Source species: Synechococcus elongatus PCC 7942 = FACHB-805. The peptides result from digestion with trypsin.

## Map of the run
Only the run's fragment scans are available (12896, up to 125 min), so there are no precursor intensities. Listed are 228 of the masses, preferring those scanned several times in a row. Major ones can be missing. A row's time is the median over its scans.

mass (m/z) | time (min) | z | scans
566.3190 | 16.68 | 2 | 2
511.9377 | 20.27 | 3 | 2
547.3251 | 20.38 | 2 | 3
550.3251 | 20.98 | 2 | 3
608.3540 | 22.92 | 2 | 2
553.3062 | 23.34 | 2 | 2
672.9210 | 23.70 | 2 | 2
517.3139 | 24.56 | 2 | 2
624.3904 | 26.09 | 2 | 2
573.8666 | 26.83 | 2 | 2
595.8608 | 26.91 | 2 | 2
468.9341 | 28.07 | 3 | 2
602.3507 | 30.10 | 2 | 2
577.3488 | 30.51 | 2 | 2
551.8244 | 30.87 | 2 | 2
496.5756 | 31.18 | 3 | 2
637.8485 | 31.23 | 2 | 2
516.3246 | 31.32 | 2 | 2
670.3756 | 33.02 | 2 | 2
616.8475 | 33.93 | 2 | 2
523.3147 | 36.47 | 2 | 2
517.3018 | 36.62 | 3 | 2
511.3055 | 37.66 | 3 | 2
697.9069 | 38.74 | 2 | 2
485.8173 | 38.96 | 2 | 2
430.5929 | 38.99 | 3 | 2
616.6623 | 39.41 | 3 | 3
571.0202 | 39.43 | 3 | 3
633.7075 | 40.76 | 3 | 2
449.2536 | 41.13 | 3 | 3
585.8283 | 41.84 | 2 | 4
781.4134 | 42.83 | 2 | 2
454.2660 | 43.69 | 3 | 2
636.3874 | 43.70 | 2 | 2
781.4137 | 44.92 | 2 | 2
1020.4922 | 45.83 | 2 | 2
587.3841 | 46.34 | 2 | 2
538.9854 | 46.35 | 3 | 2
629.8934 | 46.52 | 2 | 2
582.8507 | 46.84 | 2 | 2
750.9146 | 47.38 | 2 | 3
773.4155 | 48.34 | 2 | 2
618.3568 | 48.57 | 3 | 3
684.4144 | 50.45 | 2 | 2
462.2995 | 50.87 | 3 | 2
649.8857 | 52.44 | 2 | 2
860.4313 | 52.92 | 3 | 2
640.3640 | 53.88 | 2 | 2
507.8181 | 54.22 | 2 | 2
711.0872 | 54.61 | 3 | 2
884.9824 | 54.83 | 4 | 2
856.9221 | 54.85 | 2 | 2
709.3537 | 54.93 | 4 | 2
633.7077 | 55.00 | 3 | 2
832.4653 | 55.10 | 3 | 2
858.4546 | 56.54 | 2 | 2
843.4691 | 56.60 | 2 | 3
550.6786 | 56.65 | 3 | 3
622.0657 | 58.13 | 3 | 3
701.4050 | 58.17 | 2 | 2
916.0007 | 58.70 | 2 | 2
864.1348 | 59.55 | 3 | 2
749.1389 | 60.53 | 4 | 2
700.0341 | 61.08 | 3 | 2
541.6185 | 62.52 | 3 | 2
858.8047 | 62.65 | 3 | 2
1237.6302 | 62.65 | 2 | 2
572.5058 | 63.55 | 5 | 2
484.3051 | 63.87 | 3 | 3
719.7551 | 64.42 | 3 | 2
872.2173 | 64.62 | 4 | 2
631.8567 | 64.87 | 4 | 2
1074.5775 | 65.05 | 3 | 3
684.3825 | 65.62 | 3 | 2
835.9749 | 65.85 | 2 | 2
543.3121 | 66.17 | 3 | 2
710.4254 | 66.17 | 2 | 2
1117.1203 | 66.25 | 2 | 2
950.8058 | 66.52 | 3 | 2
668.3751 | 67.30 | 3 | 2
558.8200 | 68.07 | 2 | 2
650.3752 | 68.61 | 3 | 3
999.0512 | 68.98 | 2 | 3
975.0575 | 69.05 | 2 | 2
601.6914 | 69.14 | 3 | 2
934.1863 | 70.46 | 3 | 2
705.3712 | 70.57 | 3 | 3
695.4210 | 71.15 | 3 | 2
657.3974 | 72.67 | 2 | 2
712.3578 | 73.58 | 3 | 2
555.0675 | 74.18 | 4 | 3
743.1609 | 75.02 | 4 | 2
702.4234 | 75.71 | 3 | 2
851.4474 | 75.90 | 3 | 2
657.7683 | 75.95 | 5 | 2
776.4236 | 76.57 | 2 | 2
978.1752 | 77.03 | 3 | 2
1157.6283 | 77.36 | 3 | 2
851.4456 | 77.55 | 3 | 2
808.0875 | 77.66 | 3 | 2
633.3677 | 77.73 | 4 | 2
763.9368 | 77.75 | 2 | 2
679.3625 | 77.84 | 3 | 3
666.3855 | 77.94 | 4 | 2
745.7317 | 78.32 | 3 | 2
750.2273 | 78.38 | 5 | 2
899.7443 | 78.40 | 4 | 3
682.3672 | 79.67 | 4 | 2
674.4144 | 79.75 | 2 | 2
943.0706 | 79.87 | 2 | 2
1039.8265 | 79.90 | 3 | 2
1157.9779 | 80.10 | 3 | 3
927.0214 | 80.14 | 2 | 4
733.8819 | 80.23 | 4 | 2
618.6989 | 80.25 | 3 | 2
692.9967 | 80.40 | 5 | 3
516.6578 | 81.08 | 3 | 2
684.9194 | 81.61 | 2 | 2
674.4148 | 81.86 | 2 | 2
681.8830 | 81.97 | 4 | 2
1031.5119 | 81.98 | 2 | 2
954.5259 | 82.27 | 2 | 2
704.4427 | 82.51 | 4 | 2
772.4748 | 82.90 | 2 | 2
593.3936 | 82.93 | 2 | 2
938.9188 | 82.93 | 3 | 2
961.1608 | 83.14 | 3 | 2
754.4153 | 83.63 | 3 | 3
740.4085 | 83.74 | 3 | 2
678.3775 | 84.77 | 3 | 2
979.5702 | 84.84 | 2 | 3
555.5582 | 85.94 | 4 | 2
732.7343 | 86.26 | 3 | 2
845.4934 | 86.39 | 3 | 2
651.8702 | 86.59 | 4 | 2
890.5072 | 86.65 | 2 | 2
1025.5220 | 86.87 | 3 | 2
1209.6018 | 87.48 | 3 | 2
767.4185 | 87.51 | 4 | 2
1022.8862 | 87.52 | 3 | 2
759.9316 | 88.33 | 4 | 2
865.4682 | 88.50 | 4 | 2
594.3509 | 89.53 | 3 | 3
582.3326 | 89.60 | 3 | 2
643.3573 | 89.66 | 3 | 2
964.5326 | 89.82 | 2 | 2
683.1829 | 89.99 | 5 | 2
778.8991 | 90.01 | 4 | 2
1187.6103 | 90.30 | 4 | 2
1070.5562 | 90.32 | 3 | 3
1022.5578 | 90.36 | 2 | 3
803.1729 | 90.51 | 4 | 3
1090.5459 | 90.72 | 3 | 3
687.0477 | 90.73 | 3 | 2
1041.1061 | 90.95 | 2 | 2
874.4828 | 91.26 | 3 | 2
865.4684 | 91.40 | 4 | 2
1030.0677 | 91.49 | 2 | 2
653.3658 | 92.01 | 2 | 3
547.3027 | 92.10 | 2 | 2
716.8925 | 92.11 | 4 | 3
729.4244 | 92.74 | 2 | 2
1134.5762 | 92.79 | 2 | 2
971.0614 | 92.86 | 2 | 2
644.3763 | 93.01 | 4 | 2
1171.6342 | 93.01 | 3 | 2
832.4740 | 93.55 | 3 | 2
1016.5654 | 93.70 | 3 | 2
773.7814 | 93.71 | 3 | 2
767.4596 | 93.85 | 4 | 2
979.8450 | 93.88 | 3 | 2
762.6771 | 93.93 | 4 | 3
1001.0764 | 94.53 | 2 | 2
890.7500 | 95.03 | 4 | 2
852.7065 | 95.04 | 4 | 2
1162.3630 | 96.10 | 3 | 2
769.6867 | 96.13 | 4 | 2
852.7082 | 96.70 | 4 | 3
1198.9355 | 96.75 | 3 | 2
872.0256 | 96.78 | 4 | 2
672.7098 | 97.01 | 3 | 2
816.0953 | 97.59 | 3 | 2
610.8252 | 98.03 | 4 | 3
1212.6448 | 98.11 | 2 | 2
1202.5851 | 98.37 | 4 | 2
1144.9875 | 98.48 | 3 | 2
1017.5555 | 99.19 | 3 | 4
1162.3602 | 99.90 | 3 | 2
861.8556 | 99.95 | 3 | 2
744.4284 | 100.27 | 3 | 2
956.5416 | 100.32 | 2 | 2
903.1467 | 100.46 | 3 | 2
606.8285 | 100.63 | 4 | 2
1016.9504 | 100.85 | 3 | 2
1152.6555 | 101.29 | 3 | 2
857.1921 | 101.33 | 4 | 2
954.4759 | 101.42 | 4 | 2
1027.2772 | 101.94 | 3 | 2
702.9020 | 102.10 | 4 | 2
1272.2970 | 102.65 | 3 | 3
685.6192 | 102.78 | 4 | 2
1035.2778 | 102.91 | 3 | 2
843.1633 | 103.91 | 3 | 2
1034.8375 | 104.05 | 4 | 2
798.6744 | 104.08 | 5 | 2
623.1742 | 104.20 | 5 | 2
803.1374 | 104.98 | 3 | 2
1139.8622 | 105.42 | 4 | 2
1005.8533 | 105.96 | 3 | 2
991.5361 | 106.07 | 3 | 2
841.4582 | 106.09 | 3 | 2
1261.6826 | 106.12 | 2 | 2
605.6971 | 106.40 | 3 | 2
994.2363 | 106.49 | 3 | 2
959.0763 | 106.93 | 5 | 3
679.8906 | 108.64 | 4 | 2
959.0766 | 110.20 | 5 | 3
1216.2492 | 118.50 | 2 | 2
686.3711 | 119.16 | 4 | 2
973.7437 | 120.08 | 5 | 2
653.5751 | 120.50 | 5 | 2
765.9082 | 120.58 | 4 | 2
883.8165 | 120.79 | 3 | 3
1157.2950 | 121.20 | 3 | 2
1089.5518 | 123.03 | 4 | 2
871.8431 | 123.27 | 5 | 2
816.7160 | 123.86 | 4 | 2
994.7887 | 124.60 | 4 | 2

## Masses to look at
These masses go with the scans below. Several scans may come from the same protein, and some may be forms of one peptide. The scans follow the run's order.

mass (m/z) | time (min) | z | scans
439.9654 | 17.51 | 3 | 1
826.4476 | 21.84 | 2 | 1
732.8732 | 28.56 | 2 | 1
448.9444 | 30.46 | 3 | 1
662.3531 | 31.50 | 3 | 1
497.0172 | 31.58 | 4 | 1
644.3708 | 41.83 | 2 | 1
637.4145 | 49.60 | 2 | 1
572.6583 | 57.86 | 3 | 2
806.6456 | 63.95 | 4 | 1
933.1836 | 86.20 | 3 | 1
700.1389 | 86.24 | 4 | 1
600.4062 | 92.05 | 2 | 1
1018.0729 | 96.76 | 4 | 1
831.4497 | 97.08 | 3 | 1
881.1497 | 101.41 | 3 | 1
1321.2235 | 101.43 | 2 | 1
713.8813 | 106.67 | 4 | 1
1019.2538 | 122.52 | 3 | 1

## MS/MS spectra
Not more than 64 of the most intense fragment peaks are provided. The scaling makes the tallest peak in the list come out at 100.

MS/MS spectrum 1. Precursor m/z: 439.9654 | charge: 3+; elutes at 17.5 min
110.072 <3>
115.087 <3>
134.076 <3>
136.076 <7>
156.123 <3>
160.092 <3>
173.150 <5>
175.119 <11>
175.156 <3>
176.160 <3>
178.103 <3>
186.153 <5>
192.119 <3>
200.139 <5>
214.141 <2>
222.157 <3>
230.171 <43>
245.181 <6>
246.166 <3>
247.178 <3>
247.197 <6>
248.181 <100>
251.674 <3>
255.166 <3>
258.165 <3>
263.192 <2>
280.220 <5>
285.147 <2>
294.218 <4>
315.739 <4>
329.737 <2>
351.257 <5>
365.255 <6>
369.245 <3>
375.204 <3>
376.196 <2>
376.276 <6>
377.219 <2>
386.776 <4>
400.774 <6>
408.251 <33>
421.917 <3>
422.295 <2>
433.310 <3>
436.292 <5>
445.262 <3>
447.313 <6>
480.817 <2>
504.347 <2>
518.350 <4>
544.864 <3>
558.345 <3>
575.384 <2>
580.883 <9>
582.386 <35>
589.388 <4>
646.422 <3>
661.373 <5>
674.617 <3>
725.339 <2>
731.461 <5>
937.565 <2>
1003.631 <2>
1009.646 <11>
Peptide: [TMT6plex]-K[TMT6plex]AAAAAK[TMT6plex]
Match confidence: high, 90%
Peak assignments: {"y1": 376.276, "y2": 447.313, "y3": 518.350, "y4": 589.388, "y6": 731.461, "b1 2+": 294.218, "b2 2+": 329.737, "b3 2+": 365.255, "b4 2+": 400.774, "b5 2+": 436.292, "tag ion": 230.171}

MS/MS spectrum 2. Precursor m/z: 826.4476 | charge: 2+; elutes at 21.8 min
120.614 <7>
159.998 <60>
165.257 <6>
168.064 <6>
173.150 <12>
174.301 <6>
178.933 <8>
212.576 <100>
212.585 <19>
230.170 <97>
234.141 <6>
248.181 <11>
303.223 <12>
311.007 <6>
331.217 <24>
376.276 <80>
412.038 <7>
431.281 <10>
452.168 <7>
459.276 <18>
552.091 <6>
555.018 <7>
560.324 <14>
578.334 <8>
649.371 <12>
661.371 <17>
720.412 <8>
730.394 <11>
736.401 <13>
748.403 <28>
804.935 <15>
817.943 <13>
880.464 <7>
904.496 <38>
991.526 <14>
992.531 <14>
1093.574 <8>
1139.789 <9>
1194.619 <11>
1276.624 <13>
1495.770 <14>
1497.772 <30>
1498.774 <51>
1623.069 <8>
Peptide: [TMT6plex]-TQTTSPASASDK[TMT6plex]
Match confidence: very high, 99%
Peak assignments: {"y1": 376.276, "y3": 578.334, "y4": 649.371, "y5": 736.401, "y7": 904.496, "y8": 991.526, "b1": 331.217, "b2": 459.276, "b3": 560.324, "b4": 661.371, "b5": 748.403, "b11": 1276.624, "b5-H2O": 730.394, "a1": 303.223, "a2": 431.281, "a5": 720.412, "tag ion": 230.170, "y8 M+1": 992.531}

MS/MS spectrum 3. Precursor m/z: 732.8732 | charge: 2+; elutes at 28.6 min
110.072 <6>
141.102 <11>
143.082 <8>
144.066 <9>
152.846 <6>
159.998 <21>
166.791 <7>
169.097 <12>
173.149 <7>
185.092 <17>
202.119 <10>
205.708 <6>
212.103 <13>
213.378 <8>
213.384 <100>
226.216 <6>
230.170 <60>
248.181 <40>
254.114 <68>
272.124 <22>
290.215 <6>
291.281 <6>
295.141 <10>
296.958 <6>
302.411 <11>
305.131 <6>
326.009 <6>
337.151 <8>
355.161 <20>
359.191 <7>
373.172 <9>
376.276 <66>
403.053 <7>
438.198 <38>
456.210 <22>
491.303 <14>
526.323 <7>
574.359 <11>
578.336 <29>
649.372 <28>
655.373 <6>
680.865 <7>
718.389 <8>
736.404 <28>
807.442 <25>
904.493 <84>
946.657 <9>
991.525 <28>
Against scan 2, the neutral mass is about 187.15 Da lighter. The peaks in common include that scan's y1, y3, y4, y5, y7 and y8. Shifted by that mass: scan 2's b1 to 144.066, b2 to 272.124, b3 to 373.172.
Peptide: [Acetyl]-TQTTSPASASDK[TMT6plex]
Match confidence: very high, 99%
Peak assignments: {"y1": 376.276, "y2": 491.303, "y3": 578.336, "y4": 649.372, "y5": 736.404, "y6": 807.442, "y7": 904.493, "y8": 991.525, "b1": 144.066, "b2": 272.124, "b3": 373.172, "y5-H2O": 718.389, "b2-H2O": 254.114, "b3-H2O": 355.161, "b4-H2O": 456.210, "internal PA-CO": 141.102, "internal PA": 169.097, "internal SP": 185.092, "tag ion": 230.170}

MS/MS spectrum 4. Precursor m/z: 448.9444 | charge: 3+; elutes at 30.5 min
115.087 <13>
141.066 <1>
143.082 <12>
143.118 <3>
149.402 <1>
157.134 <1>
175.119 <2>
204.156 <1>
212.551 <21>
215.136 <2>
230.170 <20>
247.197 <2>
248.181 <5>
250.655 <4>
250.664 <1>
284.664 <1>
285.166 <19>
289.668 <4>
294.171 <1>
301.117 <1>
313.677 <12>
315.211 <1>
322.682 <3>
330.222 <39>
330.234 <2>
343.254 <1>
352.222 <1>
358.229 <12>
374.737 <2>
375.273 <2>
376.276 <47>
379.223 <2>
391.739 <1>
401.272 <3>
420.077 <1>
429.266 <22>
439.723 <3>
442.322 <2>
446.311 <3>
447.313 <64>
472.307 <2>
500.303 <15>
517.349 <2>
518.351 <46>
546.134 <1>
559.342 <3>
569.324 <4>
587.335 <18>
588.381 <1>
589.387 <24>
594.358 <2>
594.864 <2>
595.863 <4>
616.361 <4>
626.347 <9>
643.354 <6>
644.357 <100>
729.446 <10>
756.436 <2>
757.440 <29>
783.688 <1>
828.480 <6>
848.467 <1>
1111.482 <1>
Peptide: not identified
Seems to contain ions of: [TMT6plex]-QAASGLAAAK[TMT6plex], 3+, precursor 449.28. Ions: y1 376.276, b2 429.266, y2 447.313, b3 500.303, y3 518.351, b4 587.335, y4 589.387, b5 644.357, b6 757.440, b7 828.480

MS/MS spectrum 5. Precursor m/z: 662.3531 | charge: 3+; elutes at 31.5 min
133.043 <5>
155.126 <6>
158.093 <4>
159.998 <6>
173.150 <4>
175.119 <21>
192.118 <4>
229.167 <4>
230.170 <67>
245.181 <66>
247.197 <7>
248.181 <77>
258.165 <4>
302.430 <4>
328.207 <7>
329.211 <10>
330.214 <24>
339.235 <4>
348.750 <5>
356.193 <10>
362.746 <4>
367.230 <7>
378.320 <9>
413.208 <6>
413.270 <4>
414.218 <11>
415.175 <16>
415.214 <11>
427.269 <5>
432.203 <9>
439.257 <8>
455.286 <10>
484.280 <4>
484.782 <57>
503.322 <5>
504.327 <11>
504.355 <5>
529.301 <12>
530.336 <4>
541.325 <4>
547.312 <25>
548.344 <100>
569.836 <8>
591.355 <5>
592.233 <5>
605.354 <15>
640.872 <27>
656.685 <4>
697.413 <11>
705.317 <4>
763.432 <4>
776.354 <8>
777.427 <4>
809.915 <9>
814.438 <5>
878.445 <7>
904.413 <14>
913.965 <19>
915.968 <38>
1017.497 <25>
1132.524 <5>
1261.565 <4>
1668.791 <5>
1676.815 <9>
Peptide: [TMT6plex]-HK[TMT6plex]EDLGAALC[Carbamidomethyl]PC[Carbamidomethyl]R
Match confidence: very high, 99%
Peak assignments: {"y1": 175.119, "y3": 432.203, "y4": 592.233, "y5": 705.317, "y6": 776.354, "y8": 904.413, "y9": 1017.497, "y10": 1132.524, "y11": 1261.565, "y12 2+": 809.915, "b1": 367.230, "b2 2+": 362.746, "b3 2+": 427.269, "b4 2+": 484.782, "b5 2+": 541.325, "b6 2+": 569.836, "b7 2+": 605.354, "b8 2+": 640.872, "b9 2+": 697.413, "b10 2+": 777.427, "y1-NH3": 158.093, "y3-NH3": 415.175, "a1": 339.235, "prec-NH3 3+": 656.685, "C(cam) immonium": 133.043, "tag ion": 230.170}

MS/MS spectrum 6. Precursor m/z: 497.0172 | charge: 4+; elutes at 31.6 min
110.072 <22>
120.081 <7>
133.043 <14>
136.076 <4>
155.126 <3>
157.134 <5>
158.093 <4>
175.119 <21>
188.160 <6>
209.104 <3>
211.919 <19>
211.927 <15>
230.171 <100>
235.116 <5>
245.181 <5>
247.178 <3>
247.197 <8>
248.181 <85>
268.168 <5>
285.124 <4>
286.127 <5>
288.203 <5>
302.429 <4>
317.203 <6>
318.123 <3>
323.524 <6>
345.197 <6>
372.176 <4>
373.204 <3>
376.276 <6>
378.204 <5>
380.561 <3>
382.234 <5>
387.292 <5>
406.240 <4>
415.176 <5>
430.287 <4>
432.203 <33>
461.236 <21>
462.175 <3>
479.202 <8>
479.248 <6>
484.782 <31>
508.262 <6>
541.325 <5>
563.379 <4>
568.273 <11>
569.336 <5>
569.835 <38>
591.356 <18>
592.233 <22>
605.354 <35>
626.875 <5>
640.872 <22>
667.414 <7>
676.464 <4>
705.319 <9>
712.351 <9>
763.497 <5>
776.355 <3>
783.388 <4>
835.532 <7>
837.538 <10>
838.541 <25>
The same neutral mass as scan 5, in a different charge state and at about the same time. The peaks in common include scan 5's b6 2+, b7 2+, b8 2+, y1, y3, y4, y5 and y6.
Peptide: [TMT6plex]-HK[TMT6plex]EDLGAALC[Carbamidomethyl]PC[Carbamidomethyl]R
Match confidence: very high, 99%
Peak assignments: {"y1": 175.119, "y3": 432.203, "y4": 592.233, "y5": 705.319, "y6": 776.355, "b4 2+": 484.782, "b4 3+": 323.524, "b5 2+": 541.325, "b6 2+": 569.835, "b7 2+": 605.354, "b8 2+": 640.872, "y1-NH3": 158.093, "y2-NH3": 318.123, "y3-NH3": 415.176, "H immonium": 110.072, "C(cam) immonium": 133.043, "tag ion": 230.171}

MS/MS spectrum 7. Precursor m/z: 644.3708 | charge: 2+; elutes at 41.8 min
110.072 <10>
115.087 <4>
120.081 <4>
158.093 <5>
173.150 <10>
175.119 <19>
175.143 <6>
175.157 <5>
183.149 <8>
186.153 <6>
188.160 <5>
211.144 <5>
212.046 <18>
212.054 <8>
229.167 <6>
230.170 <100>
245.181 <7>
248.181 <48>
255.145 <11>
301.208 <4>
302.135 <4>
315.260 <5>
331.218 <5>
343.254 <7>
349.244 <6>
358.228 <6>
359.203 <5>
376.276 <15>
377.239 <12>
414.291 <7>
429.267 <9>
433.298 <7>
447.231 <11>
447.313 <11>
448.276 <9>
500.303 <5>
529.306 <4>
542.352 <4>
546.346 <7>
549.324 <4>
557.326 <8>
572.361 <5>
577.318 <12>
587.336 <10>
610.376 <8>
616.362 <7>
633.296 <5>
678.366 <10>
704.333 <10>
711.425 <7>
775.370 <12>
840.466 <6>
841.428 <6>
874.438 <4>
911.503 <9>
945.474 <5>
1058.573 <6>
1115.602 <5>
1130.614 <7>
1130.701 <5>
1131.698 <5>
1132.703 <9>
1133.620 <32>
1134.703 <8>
Peptide: [TMT6plex]-FAETYAK[TMT6plex]
Match confidence: very high, 99%
Peak assignments: {"y1": 376.276, "y2": 447.313, "y3": 610.376, "y4": 711.425, "y5": 840.466, "y6": 911.503, "b1": 377.239, "b2": 448.276, "b3": 577.318, "b4": 678.366, "b5": 841.428, "a1": 349.244, "a3": 549.324, "F immonium": 120.081, "tag ion": 230.170}

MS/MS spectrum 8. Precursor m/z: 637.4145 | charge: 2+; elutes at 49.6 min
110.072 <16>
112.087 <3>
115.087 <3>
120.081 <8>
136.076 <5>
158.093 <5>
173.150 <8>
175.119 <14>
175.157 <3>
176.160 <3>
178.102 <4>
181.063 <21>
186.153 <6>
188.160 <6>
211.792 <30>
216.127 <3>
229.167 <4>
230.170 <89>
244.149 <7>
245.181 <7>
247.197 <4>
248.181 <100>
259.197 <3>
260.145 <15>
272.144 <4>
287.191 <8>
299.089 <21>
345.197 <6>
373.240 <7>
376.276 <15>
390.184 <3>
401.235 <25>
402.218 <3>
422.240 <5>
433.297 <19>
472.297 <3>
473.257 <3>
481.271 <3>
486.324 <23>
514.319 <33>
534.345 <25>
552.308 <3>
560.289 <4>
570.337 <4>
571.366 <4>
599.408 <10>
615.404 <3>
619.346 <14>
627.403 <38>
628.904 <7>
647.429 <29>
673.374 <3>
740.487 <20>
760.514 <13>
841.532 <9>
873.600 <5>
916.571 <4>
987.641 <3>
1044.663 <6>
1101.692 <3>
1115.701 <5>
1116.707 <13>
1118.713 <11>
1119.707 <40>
Peptide: no peptide assigned

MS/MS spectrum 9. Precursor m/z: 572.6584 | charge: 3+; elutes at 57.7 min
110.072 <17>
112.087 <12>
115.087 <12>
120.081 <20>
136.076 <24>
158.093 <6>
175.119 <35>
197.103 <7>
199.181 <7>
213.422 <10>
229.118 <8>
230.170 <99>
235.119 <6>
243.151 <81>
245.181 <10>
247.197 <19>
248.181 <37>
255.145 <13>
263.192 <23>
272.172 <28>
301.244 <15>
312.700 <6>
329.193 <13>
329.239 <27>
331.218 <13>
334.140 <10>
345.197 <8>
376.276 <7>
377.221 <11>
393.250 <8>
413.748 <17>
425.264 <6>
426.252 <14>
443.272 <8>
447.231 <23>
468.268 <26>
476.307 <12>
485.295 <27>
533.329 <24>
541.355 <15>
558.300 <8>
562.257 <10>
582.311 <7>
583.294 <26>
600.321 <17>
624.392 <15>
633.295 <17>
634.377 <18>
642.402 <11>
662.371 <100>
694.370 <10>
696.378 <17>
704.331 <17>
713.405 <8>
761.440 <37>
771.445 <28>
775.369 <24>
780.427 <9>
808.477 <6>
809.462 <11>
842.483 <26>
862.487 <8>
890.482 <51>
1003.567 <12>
Peptide: [TMT6plex]-VFGEVELIDGRPR
Match confidence: very high, 99%
Peak assignments: {"y1": 175.119, "y2": 272.172, "y4": 485.295, "y4 2+": 243.151, "y5": 600.321, "y6": 713.405, "y7 2+": 413.748, "y12 2+": 694.370, "b1": 329.239, "b2": 476.307, "b3": 533.329, "b4": 662.371, "b5": 761.440, "b6": 890.482, "b7": 1003.567, "y1-NH3": 158.093, "y2-NH3": 255.145, "y4-NH3": 468.268, "y5-H2O": 582.311, "y5-NH3": 583.294, "y6-NH3": 696.378, "y7-H2O": 808.477, "y7-NH3": 809.462, "a1": 301.244, "a4": 634.377, "a6": 862.487, "internal EV": 229.118, "internal FGE": 334.140, "R-NH3 immonium": 112.087, "F immonium": 120.081, "tag ion": 230.170}
Probable co-eluting peptide: [TMT6plex]-TPLTEAVAAADSQGR, 3+, precursor 572.64. Ions: y4 447.231, b3 541.355, y5 562.257, y6 633.295, b4 642.402, y7 704.331, b5 771.445, y8 775.369, b6 842.483

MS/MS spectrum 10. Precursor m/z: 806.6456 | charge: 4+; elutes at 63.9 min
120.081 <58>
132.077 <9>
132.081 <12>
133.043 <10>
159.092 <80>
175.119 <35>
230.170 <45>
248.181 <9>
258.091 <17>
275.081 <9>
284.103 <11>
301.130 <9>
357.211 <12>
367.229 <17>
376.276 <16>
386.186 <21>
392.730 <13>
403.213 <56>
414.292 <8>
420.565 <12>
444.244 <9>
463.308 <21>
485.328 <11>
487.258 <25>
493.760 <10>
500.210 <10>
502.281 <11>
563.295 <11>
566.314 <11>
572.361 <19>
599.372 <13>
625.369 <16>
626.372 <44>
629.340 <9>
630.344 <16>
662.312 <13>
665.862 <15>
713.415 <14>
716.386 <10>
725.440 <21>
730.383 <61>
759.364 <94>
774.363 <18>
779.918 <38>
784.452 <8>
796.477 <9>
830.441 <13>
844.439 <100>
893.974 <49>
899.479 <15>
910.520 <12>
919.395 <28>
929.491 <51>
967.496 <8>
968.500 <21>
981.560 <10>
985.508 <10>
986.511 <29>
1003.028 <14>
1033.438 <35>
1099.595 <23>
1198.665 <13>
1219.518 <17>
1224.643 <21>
Peptide: [TMT6plex]-HYEDK[TMT6plex]QAEVEVAFWNC[Carbamidomethyl]PC[Carbamidomethyl]VPMR
Match confidence: very high, 99%
Peak assignments: {"y1": 175.119, "y3": 403.213, "y4": 502.281, "y5": 662.312, "y6": 759.364, "y7": 919.395, "y8": 1033.438, "y9": 1219.518, "b1": 367.229, "b4": 774.363, "b5 2+": 566.314, "b6 2+": 630.344, "b6 3+": 420.565, "b7 2+": 665.862, "b7 3+": 444.244, "b8 2+": 730.383, "b8 3+": 487.258, "b9 2+": 779.918, "b10 2+": 844.439, "b10 3+": 563.295, "b11 2+": 893.974, "b12 2+": 929.491, "b13 2+": 1003.028, "y3-NH3": 386.186, "internal C[Carbamidomethyl]P": 258.091, "internal NC[Carbamidomethyl]": 275.081, "internal WN": 301.130, "F immonium": 120.081, "C(cam) immonium": 133.043, "W immonium": 159.092, "tag ion": 230.170}

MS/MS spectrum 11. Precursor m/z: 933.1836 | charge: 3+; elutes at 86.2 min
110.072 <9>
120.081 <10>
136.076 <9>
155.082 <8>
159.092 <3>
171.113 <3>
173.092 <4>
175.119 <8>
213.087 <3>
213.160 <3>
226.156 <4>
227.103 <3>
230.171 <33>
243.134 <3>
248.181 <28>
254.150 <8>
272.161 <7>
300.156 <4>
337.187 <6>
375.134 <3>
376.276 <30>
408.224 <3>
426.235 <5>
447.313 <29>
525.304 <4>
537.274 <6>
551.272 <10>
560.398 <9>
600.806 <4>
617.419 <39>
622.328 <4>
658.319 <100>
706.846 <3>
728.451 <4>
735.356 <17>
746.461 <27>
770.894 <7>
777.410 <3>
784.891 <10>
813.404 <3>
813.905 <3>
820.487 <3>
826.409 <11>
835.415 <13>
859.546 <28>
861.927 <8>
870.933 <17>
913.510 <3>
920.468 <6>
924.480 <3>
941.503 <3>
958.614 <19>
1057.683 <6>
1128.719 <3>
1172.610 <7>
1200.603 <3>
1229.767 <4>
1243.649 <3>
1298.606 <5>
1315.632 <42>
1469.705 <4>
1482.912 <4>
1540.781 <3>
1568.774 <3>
Peptide: [TMT6plex]-RSGTYFC[Carbamidomethyl]VDPGVTAVVLEGLAK[TMT6plex]
Match confidence: very high, 99%
Peak assignments: {"y1": 376.276, "y2": 447.313, "y3": 560.398, "y4": 617.419, "y5": 746.461, "y6": 859.546, "y7": 958.614, "y8": 1057.683, "y9": 1128.719, "y10": 1229.767, "y13": 1482.912, "b6": 941.503, "b7 2+": 551.272, "b8": 1200.603, "b8 2+": 600.806, "b9": 1315.632, "b9 2+": 658.319, "b10 2+": 706.846, "b11": 1469.705, "b11 2+": 735.356, "b12": 1568.774, "b12 2+": 784.891, "b13 2+": 835.415, "b14 2+": 870.933, "b15 2+": 920.468, "y5-H2O": 728.451, "b5-NH3": 777.410, "b6-NH3": 924.480, "b9-NH3": 1298.606, "b13-H2O 2+": 826.409, "b14-H2O 2+": 861.927, "a6": 913.510, "a8": 1172.610, "a12": 1540.781, "internal PG": 155.082, "internal AV": 171.113, "internal TA": 173.092, "internal DP": 213.087, "internal VL": 213.160, "internal LE": 243.134, "internal PGV": 254.150, "internal VTA": 272.161, "internal LEG": 300.156, "internal C[Carbamidomethyl]VD": 375.134, "internal PGVTA": 426.235, "internal PGVTAV": 525.304, "F immonium": 120.081, "Y immonium": 136.076, "tag ion": 230.171}

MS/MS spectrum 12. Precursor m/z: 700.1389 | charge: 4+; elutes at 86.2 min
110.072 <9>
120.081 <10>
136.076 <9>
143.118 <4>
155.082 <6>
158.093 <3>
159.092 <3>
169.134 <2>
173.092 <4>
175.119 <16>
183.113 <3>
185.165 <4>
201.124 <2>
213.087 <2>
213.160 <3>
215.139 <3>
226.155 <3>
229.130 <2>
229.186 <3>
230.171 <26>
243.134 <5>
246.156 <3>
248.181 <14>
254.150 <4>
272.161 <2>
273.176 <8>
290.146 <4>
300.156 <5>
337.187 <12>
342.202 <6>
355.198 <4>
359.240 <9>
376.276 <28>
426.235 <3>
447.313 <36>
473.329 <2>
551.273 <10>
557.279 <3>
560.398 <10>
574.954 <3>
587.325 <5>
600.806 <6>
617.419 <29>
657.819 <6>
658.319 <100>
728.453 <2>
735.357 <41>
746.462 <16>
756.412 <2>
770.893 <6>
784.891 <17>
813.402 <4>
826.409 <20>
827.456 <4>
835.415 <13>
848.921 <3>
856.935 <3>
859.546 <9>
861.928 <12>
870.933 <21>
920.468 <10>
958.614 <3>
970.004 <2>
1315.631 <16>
The same neutral mass as scan 11, in a different charge state and at about the same time. The peaks in common include that scan's b15 2+, y1, y2, y3, y4, y5, y6 and y7.
Peptide: [TMT6plex]-RSGTYFC[Carbamidomethyl]VDPGVTAVVLEGLAK[TMT6plex]
Match confidence: very high, 99%
Peak assignments: {"y1": 376.276, "y2": 447.313, "y3": 560.398, "y4": 617.419, "y5": 746.462, "y6": 859.546, "y7": 958.614, "b7 2+": 551.273, "b8 2+": 600.806, "b9": 1315.631, "b9 2+": 658.319, "b11 2+": 735.357, "b12 2+": 784.891, "b13 2+": 835.415, "b14 2+": 870.933, "b15 2+": 920.468, "b16 2+": 970.004, "y5-H2O": 728.453, "b13-H2O 2+": 826.409, "b14-H2O 2+": 861.928, "internal PG": 155.082, "internal TA": 173.092, "internal VT-H2O": 183.113, "internal VL-CO": 185.165, "internal VT": 201.124, "internal DP": 213.087, "internal VL": 213.160, "internal LE-CO": 215.139, "internal LE": 243.134, "internal PGV": 254.150, "internal VTA": 272.161, "internal LEG": 300.156, "internal VLE": 342.202, "internal PGVT": 355.198, "internal PGVTA": 426.235, "F immonium": 120.081, "Y immonium": 136.076, "tag ion": 230.171}

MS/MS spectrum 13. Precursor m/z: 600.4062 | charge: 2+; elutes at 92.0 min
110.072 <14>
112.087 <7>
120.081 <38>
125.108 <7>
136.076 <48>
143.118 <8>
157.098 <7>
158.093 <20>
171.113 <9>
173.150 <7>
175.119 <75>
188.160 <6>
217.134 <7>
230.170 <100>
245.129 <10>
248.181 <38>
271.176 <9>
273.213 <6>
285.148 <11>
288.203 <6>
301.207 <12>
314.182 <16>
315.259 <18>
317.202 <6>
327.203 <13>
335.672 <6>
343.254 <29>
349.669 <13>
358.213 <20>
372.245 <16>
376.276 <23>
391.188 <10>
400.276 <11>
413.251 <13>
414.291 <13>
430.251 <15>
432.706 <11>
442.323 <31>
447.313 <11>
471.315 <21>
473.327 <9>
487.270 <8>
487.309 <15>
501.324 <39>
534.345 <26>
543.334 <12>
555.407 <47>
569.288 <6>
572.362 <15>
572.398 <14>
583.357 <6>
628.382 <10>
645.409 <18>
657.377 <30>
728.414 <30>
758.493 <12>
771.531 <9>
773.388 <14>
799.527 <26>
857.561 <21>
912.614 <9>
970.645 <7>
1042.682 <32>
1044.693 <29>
Peptide: [TMT6plex]-LVLPFLLR
Match confidence: very high, 99%
Peak assignments: {"y1": 175.119, "y2": 288.203, "y5": 645.409, "y6": 758.493, "y7": 857.561, "b1": 343.254, "b2": 442.323, "b3": 555.407, "b5": 799.527, "b6": 912.614, "y1-NH3": 158.093, "y2-NH3": 271.176, "y5-NH3": 628.382, "a1": 315.259, "a5": 771.531, "internal LPF": 358.213, "R-NH3 immonium": 112.087, "F immonium": 120.081, "tag ion": 230.170}
Probable co-eluting peptide: [TMT6plex]-AEINAYFDISAK[TMT6plex], 3+, precursor 600.67. Ions: y1 376.276, b2 430.251, y2 447.313, y3 534.345, b3 543.334, b4 657.377, b5 728.414

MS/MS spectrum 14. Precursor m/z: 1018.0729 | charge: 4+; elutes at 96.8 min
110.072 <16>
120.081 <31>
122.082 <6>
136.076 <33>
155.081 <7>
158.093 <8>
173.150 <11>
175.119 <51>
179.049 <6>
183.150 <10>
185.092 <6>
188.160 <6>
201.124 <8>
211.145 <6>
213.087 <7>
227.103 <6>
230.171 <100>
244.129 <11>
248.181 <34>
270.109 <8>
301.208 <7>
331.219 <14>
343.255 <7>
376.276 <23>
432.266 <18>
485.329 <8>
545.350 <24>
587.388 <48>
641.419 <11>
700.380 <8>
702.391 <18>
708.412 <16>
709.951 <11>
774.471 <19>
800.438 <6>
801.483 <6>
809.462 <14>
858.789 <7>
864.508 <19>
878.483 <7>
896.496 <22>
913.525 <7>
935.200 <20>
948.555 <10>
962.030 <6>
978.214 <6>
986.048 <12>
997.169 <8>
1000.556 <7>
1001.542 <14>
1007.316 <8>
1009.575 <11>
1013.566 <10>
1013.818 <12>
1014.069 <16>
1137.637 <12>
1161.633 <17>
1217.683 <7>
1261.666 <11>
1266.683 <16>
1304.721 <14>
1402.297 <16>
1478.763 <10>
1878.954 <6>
Peptide: [TMT6plex]-TTIYTSLQEPDK[TMT6plex]SLLEEDELK[TMT6plex]FVDIVISR
Match confidence: very high, 99%
Peak assignments: {"y1": 175.119, "y5": 587.388, "y7": 801.483, "y8": 948.555, "y10 2+": 709.951, "y11 2+": 774.471, "y18 3+": 864.508, "y20 2+": 1402.297, "y20 3+": 935.200, "y21 3+": 978.214, "b1": 331.219, "b2": 432.266, "b3": 545.350, "b4": 708.412, "b5": 809.462, "b6": 896.496, "b7": 1009.575, "b8": 1137.637, "b9": 1266.683, "b11": 1478.763, "b13 2+": 962.030, "b18 2+": 1261.666, "b24 3+": 1161.633, "y1-NH3": 158.093, "b6-H2O": 878.483, "prec-H2O 4+": 1013.566, "prec-NH3 4+": 1013.818, "internal PD-CO": 185.092, "internal SL": 201.124, "internal PD": 213.087, "internal EP": 227.103, "F immonium": 120.081, "Y immonium": 136.076, "tag ion": 230.171, "prec-NH3 4+ M+1": 1014.069}

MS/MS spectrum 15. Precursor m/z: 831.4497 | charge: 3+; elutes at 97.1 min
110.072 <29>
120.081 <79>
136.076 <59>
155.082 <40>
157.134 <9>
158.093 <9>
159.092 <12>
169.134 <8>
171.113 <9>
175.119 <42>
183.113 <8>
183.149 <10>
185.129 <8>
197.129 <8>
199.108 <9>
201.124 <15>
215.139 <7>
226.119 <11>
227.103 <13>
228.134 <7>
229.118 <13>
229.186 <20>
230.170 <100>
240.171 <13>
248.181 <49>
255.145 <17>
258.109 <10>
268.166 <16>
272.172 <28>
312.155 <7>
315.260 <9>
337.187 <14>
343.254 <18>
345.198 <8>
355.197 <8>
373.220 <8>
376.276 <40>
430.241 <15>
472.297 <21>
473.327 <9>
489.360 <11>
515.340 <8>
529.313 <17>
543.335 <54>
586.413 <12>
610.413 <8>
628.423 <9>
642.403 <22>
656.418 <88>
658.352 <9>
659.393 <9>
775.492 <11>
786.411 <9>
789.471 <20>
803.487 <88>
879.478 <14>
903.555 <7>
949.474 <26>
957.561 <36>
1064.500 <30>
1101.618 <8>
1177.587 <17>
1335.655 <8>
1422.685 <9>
Peptide: [TMT6plex]-LEAIFPGLSSAIDYQEVGTPR
Match confidence: very high, 99%
Peak assignments: {"y1": 175.119, "y2": 272.172, "y3": 373.220, "y4": 430.241, "y5": 529.313, "y6": 658.352, "y7": 786.411, "y8": 949.474, "y9": 1064.500, "y10": 1177.587, "y12": 1335.655, "y13": 1422.685, "b1": 343.254, "b2": 472.297, "b3": 543.335, "b4": 656.418, "b5": 803.487, "b7": 957.561, "y1-NH3": 158.093, "y2-NH3": 255.145, "a1": 315.260, "a3": 515.340, "a4": 628.423, "a5": 775.492, "internal PG": 155.082, "internal AI-CO": 157.134, "internal GL": 171.113, "internal LS-H2O": 183.113, "internal AI": 185.129, "internal TP": 199.108, "internal LS": 201.124, "internal ID": 229.118, "internal QE": 258.109, "internal PGL": 268.166, "internal PGLS": 355.197, "F immonium": 120.081, "Y immonium": 136.076, "tag ion": 230.170}

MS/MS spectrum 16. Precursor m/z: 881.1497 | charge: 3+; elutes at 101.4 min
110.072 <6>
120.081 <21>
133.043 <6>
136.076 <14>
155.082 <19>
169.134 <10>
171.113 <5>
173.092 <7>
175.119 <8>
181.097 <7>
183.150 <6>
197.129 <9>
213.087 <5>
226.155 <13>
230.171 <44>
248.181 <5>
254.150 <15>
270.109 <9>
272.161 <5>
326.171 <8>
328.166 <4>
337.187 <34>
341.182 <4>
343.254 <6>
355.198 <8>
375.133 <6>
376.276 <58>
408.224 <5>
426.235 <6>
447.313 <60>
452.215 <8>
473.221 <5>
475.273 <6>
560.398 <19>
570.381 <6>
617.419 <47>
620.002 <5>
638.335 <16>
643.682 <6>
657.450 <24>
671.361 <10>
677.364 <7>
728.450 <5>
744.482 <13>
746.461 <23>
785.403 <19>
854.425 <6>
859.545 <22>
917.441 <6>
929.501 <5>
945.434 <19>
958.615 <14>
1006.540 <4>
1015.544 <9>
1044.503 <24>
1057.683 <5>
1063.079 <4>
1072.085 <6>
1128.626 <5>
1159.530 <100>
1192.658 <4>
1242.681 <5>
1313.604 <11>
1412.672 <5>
Against scan 12, the neutral mass is about 156.10 Da lighter. Shared peaks include that scan's y1, y2, y3, y4, y5, y6 and y7. Moved by the same mass: scan 12's b9 to 1159.530 (b8 here).
Peptide: [TMT6plex]-SGTYFC[Carbamidomethyl]VDPGVTAVVLEGLAK[TMT6plex]
Match confidence: very high, 99%
Peak assignments: {"y1": 376.276, "y2": 447.313, "y3": 560.398, "y4": 617.419, "y5": 746.461, "y6": 859.545, "y7": 958.615, "y8": 1057.683, "b3": 475.273, "b4": 638.335, "b5": 785.403, "b6": 945.434, "b7": 1044.503, "b8": 1159.530, "b10": 1313.604, "b11": 1412.672, "y5-H2O": 728.450, "a6": 917.441, "internal PG": 155.082, "internal AV": 171.113, "internal TA": 173.092, "internal DP": 213.087, "internal PGV": 254.150, "internal DPG": 270.109, "internal VTA": 272.161, "internal PGVT": 355.198, "internal C[Carbamidomethyl]VD": 375.133, "internal PGVTA": 426.235, "F immonium": 120.081, "C(cam) immonium": 133.043, "Y immonium": 136.076, "tag ion": 230.171}

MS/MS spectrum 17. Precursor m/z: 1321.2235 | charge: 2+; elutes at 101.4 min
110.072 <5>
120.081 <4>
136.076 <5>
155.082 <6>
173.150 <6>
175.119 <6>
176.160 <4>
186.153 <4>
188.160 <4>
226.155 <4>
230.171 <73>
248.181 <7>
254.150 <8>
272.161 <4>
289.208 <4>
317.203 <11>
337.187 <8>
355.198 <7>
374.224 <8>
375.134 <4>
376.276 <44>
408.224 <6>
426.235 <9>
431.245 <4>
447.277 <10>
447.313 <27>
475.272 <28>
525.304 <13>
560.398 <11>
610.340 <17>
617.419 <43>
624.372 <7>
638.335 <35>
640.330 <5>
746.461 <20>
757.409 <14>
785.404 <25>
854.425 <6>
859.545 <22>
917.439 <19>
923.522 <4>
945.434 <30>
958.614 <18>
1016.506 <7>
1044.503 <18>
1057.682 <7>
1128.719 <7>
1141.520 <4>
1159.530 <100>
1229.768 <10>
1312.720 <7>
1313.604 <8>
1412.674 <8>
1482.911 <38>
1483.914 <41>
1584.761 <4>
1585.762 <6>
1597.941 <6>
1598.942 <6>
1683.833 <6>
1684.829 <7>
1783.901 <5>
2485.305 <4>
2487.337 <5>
The same neutral mass as scan 16, in a different charge state and at about the same time. The peaks in common include scan 16's y1, y2, y3, y4, y5, y6, y7 and y8.
Peptide: [TMT6plex]-SGTYFC[Carbamidomethyl]VDPGVTAVVLEGLAK[TMT6plex]
Match confidence: very high, 99%
Peak assignments: {"y1": 376.276, "y2": 447.313, "y3": 560.398, "y4": 617.419, "y5": 746.461, "y6": 859.545, "y7": 958.614, "y8": 1057.682, "y9": 1128.719, "y10": 1229.768, "y13": 1482.911, "y14": 1597.941, "b1": 317.203, "b2": 374.224, "b3": 475.272, "b4": 638.335, "b5": 785.404, "b6": 945.434, "b7": 1044.503, "b8": 1159.530, "b10": 1313.604, "b11": 1412.674, "b13": 1584.761, "b14": 1683.833, "b8-H2O": 1141.520, "a1": 289.208, "a3": 447.277, "a4": 610.340, "a5": 757.409, "a6": 917.439, "a7": 1016.506, "internal PG": 155.082, "internal PGV": 254.150, "internal VTA": 272.161, "internal PGVT": 355.198, "internal C[Carbamidomethyl]VD": 375.134, "internal PGVTA": 426.235, "internal PGVTAV": 525.304, "F immonium": 120.081, "Y immonium": 136.076, "tag ion": 230.171, "y13 M+1": 1483.914, "b13 M+1": 1585.762, "y14 M+1": 1598.942, "b14 M+1": 1684.829}

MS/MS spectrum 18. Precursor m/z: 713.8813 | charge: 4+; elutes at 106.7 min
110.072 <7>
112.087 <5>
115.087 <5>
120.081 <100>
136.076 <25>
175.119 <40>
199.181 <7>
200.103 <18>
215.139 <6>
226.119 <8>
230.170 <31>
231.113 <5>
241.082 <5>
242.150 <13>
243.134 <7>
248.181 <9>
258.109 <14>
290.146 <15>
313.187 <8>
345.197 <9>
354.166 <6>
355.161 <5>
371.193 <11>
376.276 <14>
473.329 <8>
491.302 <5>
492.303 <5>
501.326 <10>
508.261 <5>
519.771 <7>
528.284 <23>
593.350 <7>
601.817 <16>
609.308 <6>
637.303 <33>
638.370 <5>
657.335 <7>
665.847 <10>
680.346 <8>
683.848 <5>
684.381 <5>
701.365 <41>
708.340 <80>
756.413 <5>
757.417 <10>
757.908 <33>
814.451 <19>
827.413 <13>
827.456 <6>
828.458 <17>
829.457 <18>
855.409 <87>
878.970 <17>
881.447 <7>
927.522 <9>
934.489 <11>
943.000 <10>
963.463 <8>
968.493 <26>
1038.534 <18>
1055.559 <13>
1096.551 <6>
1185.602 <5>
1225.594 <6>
Peptide: [TMT6plex]-DYEAFLQELIAQFPQEAEGIRR
Match confidence: high, 90%
Peak assignments: {"y1": 175.119, "y4": 501.326, "y9": 1055.559, "y9 2+": 528.284, "y10 2+": 601.817, "y11 2+": 665.847, "y12 2+": 701.365, "y13 2+": 757.908, "y14 2+": 814.451, "y15 2+": 878.970, "y16 2+": 943.000, "b1": 345.197, "b2": 508.261, "b3": 637.303, "b4": 708.340, "b5": 855.409, "b6": 968.493, "b7": 1096.551, "b8": 1225.594, "y6-NH3": 684.381, "y9-NH3": 1038.534, "y9-NH3 2+": 519.771, "y10-NH3": 1185.602, "y11-NH3 2+": 657.335, "y16-NH3 2+": 934.489, "a3": 609.308, "a4": 680.346, "a5": 827.413, "internal AQ": 200.103, "internal EL-CO": 215.139, "internal PQ": 226.119, "internal LQ": 242.150, "internal EL": 243.134, "internal QE": 258.109, "internal IAQ": 313.187, "internal PQE": 355.161, "internal LQE": 371.193, "R-NH3 immonium": 112.087, "F immonium": 120.081, "Y immonium": 136.076, "tag ion": 230.170}

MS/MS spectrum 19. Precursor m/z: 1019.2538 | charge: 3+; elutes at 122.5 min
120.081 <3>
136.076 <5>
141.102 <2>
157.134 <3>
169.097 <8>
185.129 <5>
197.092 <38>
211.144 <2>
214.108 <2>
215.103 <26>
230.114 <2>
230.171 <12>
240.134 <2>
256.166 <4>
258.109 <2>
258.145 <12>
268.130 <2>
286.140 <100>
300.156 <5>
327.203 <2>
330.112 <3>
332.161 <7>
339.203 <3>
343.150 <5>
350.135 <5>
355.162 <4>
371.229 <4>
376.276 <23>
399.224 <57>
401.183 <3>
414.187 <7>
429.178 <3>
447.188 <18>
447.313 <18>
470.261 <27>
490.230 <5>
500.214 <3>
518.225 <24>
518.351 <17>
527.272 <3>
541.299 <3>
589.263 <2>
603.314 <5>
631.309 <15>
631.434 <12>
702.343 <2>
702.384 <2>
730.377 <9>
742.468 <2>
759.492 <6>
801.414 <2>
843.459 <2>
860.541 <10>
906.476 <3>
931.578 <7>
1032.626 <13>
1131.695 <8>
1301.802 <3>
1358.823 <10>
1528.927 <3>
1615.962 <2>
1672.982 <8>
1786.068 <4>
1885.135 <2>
Peptide: [Acetyl]-TAAIAAPAYDAIVIGSGIGGLVTATQLAAK[TMT6plex]
Match confidence: very high, 99%
Peak assignments: {"y1": 376.276, "y2": 447.313, "y3": 518.351, "y4": 631.434, "y5": 759.492, "y6": 860.541, "y7": 931.578, "y8": 1032.626, "y9": 1131.695, "y11": 1301.802, "y12": 1358.823, "y14": 1528.927, "y15": 1615.962, "y16": 1672.982, "y17": 1786.068, "y18": 1885.135, "b2": 215.103, "b3": 286.140, "b4": 399.224, "b5": 470.261, "b6": 541.299, "y5-NH3": 742.468, "b2-H2O": 197.092, "b3-H2O": 268.130, "a3": 258.145, "a4": 371.229, "internal AP-CO": 141.102, "internal AI-CO": 157.134, "internal AP": 169.097, "internal AI": 185.129, "internal TQ": 230.114, "internal AAP": 240.134, "internal AAI": 256.166, "internal DAI": 300.156, "internal AAIA": 327.203, "internal PAY": 332.161, "internal AYD": 350.135, "internal PAYD": 447.188, "internal PAYDA": 518.225, "internal PAYDAI": 631.309, "Y immonium": 136.076, "tag ion": 230.171}

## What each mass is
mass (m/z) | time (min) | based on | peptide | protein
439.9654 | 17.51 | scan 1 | [TMT6plex]-K[TMT6plex]AAAAAK[TMT6plex] | prolycopene isomerase (Q31NU3)
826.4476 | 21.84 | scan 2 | [TMT6plex]-TQTTSPASASDK[TMT6plex] | Ferredoxin-thioredoxin reductase, catalytic chain (Q31MF5)
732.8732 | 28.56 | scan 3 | [Acetyl]-TQTTSPASASDK[TMT6plex] | Ferredoxin-thioredoxin reductase, catalytic chain (Q31MF5)
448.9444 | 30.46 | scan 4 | unassigned | -
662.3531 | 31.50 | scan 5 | [TMT6plex]-HK[TMT6plex]EDLGAALC[Carbamidomethyl]PC[Carbamidomethyl]R | Ferredoxin-thioredoxin reductase, catalytic chain (Q31MF5)
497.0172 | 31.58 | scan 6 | [TMT6plex]-HK[TMT6plex]EDLGAALC[Carbamidomethyl]PC[Carbamidomethyl]R | Ferredoxin-thioredoxin reductase, catalytic chain (Q31MF5)
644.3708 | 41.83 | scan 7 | [TMT6plex]-FAETYAK[TMT6plex] | Ferredoxin-thioredoxin reductase, catalytic chain (Q31MF5)
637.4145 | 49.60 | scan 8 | unassigned | -
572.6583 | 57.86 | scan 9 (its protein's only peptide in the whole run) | [TMT6plex]-VFGEVELIDGRPR | Cyclic nucleotide-binding domain (cNMP-BD) protein (Q31RQ2) (rests on one peptide)
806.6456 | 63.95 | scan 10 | [TMT6plex]-HYEDK[TMT6plex]QAEVEVAFWNC[Carbamidomethyl]PC[Carbamidomethyl]VPMR | Ferredoxin-thioredoxin reductase, catalytic chain (Q31MF5)
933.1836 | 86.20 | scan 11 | [TMT6plex]-RSGTYFC[Carbamidomethyl]VDPGVTAVVLEGLAK[TMT6plex] | Ferredoxin-thioredoxin reductase, catalytic chain (Q31MF5)
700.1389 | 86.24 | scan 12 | [TMT6plex]-RSGTYFC[Carbamidomethyl]VDPGVTAVVLEGLAK[TMT6plex] | Ferredoxin-thioredoxin reductase, catalytic chain (Q31MF5)
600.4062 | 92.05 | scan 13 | [TMT6plex]-LVLPFLLR | Phospholipid/glycerol acyltransferase (Q31NP4)
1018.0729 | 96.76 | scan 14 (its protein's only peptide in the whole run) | [TMT6plex]-TTIYTSLQEPDK[TMT6plex]SLLEEDELK[TMT6plex]FVDIVISR | Antitoxin SocA-like Panacea domain-containing protein (Q31Q75) (rests on one peptide)
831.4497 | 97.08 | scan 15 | [TMT6plex]-LEAIFPGLSSAIDYQEVGTPR | prolycopene isomerase (Q31NU3)
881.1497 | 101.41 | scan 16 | [TMT6plex]-SGTYFC[Carbamidomethyl]VDPGVTAVVLEGLAK[TMT6plex] | Ferredoxin-thioredoxin reductase, catalytic chain (Q31MF5)
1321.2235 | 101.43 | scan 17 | [TMT6plex]-SGTYFC[Carbamidomethyl]VDPGVTAVVLEGLAK[TMT6plex] | Ferredoxin-thioredoxin reductase, catalytic chain (Q31MF5)
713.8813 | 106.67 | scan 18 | [TMT6plex]-DYEAFLQELIAQFPQEAEGIRR | prolycopene isomerase (Q31NU3)
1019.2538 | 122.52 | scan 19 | [Acetyl]-TAAIAAPAYDAIVIGSGIGGLVTATQLAAK[TMT6plex] | prolycopene isomerase (Q31NU3)

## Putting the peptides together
- Scans 1, 15, 18 and 19: 4 peptides of prolycopene isomerase (Synpcc7942_1246, Q31NU3). These scans cover residues 2-31, 112-133, 402-408 and 413-433 of its 504 residues.
- Scans 2, 3, 5, 6, 7, 10, 11, 12, 16 and 17: 6 peptides of Ferredoxin-thioredoxin reductase, catalytic chain (Synpcc7942_1734, Q31MF5). These scans cover residues 2-13 and 21-84 of its 120 residues.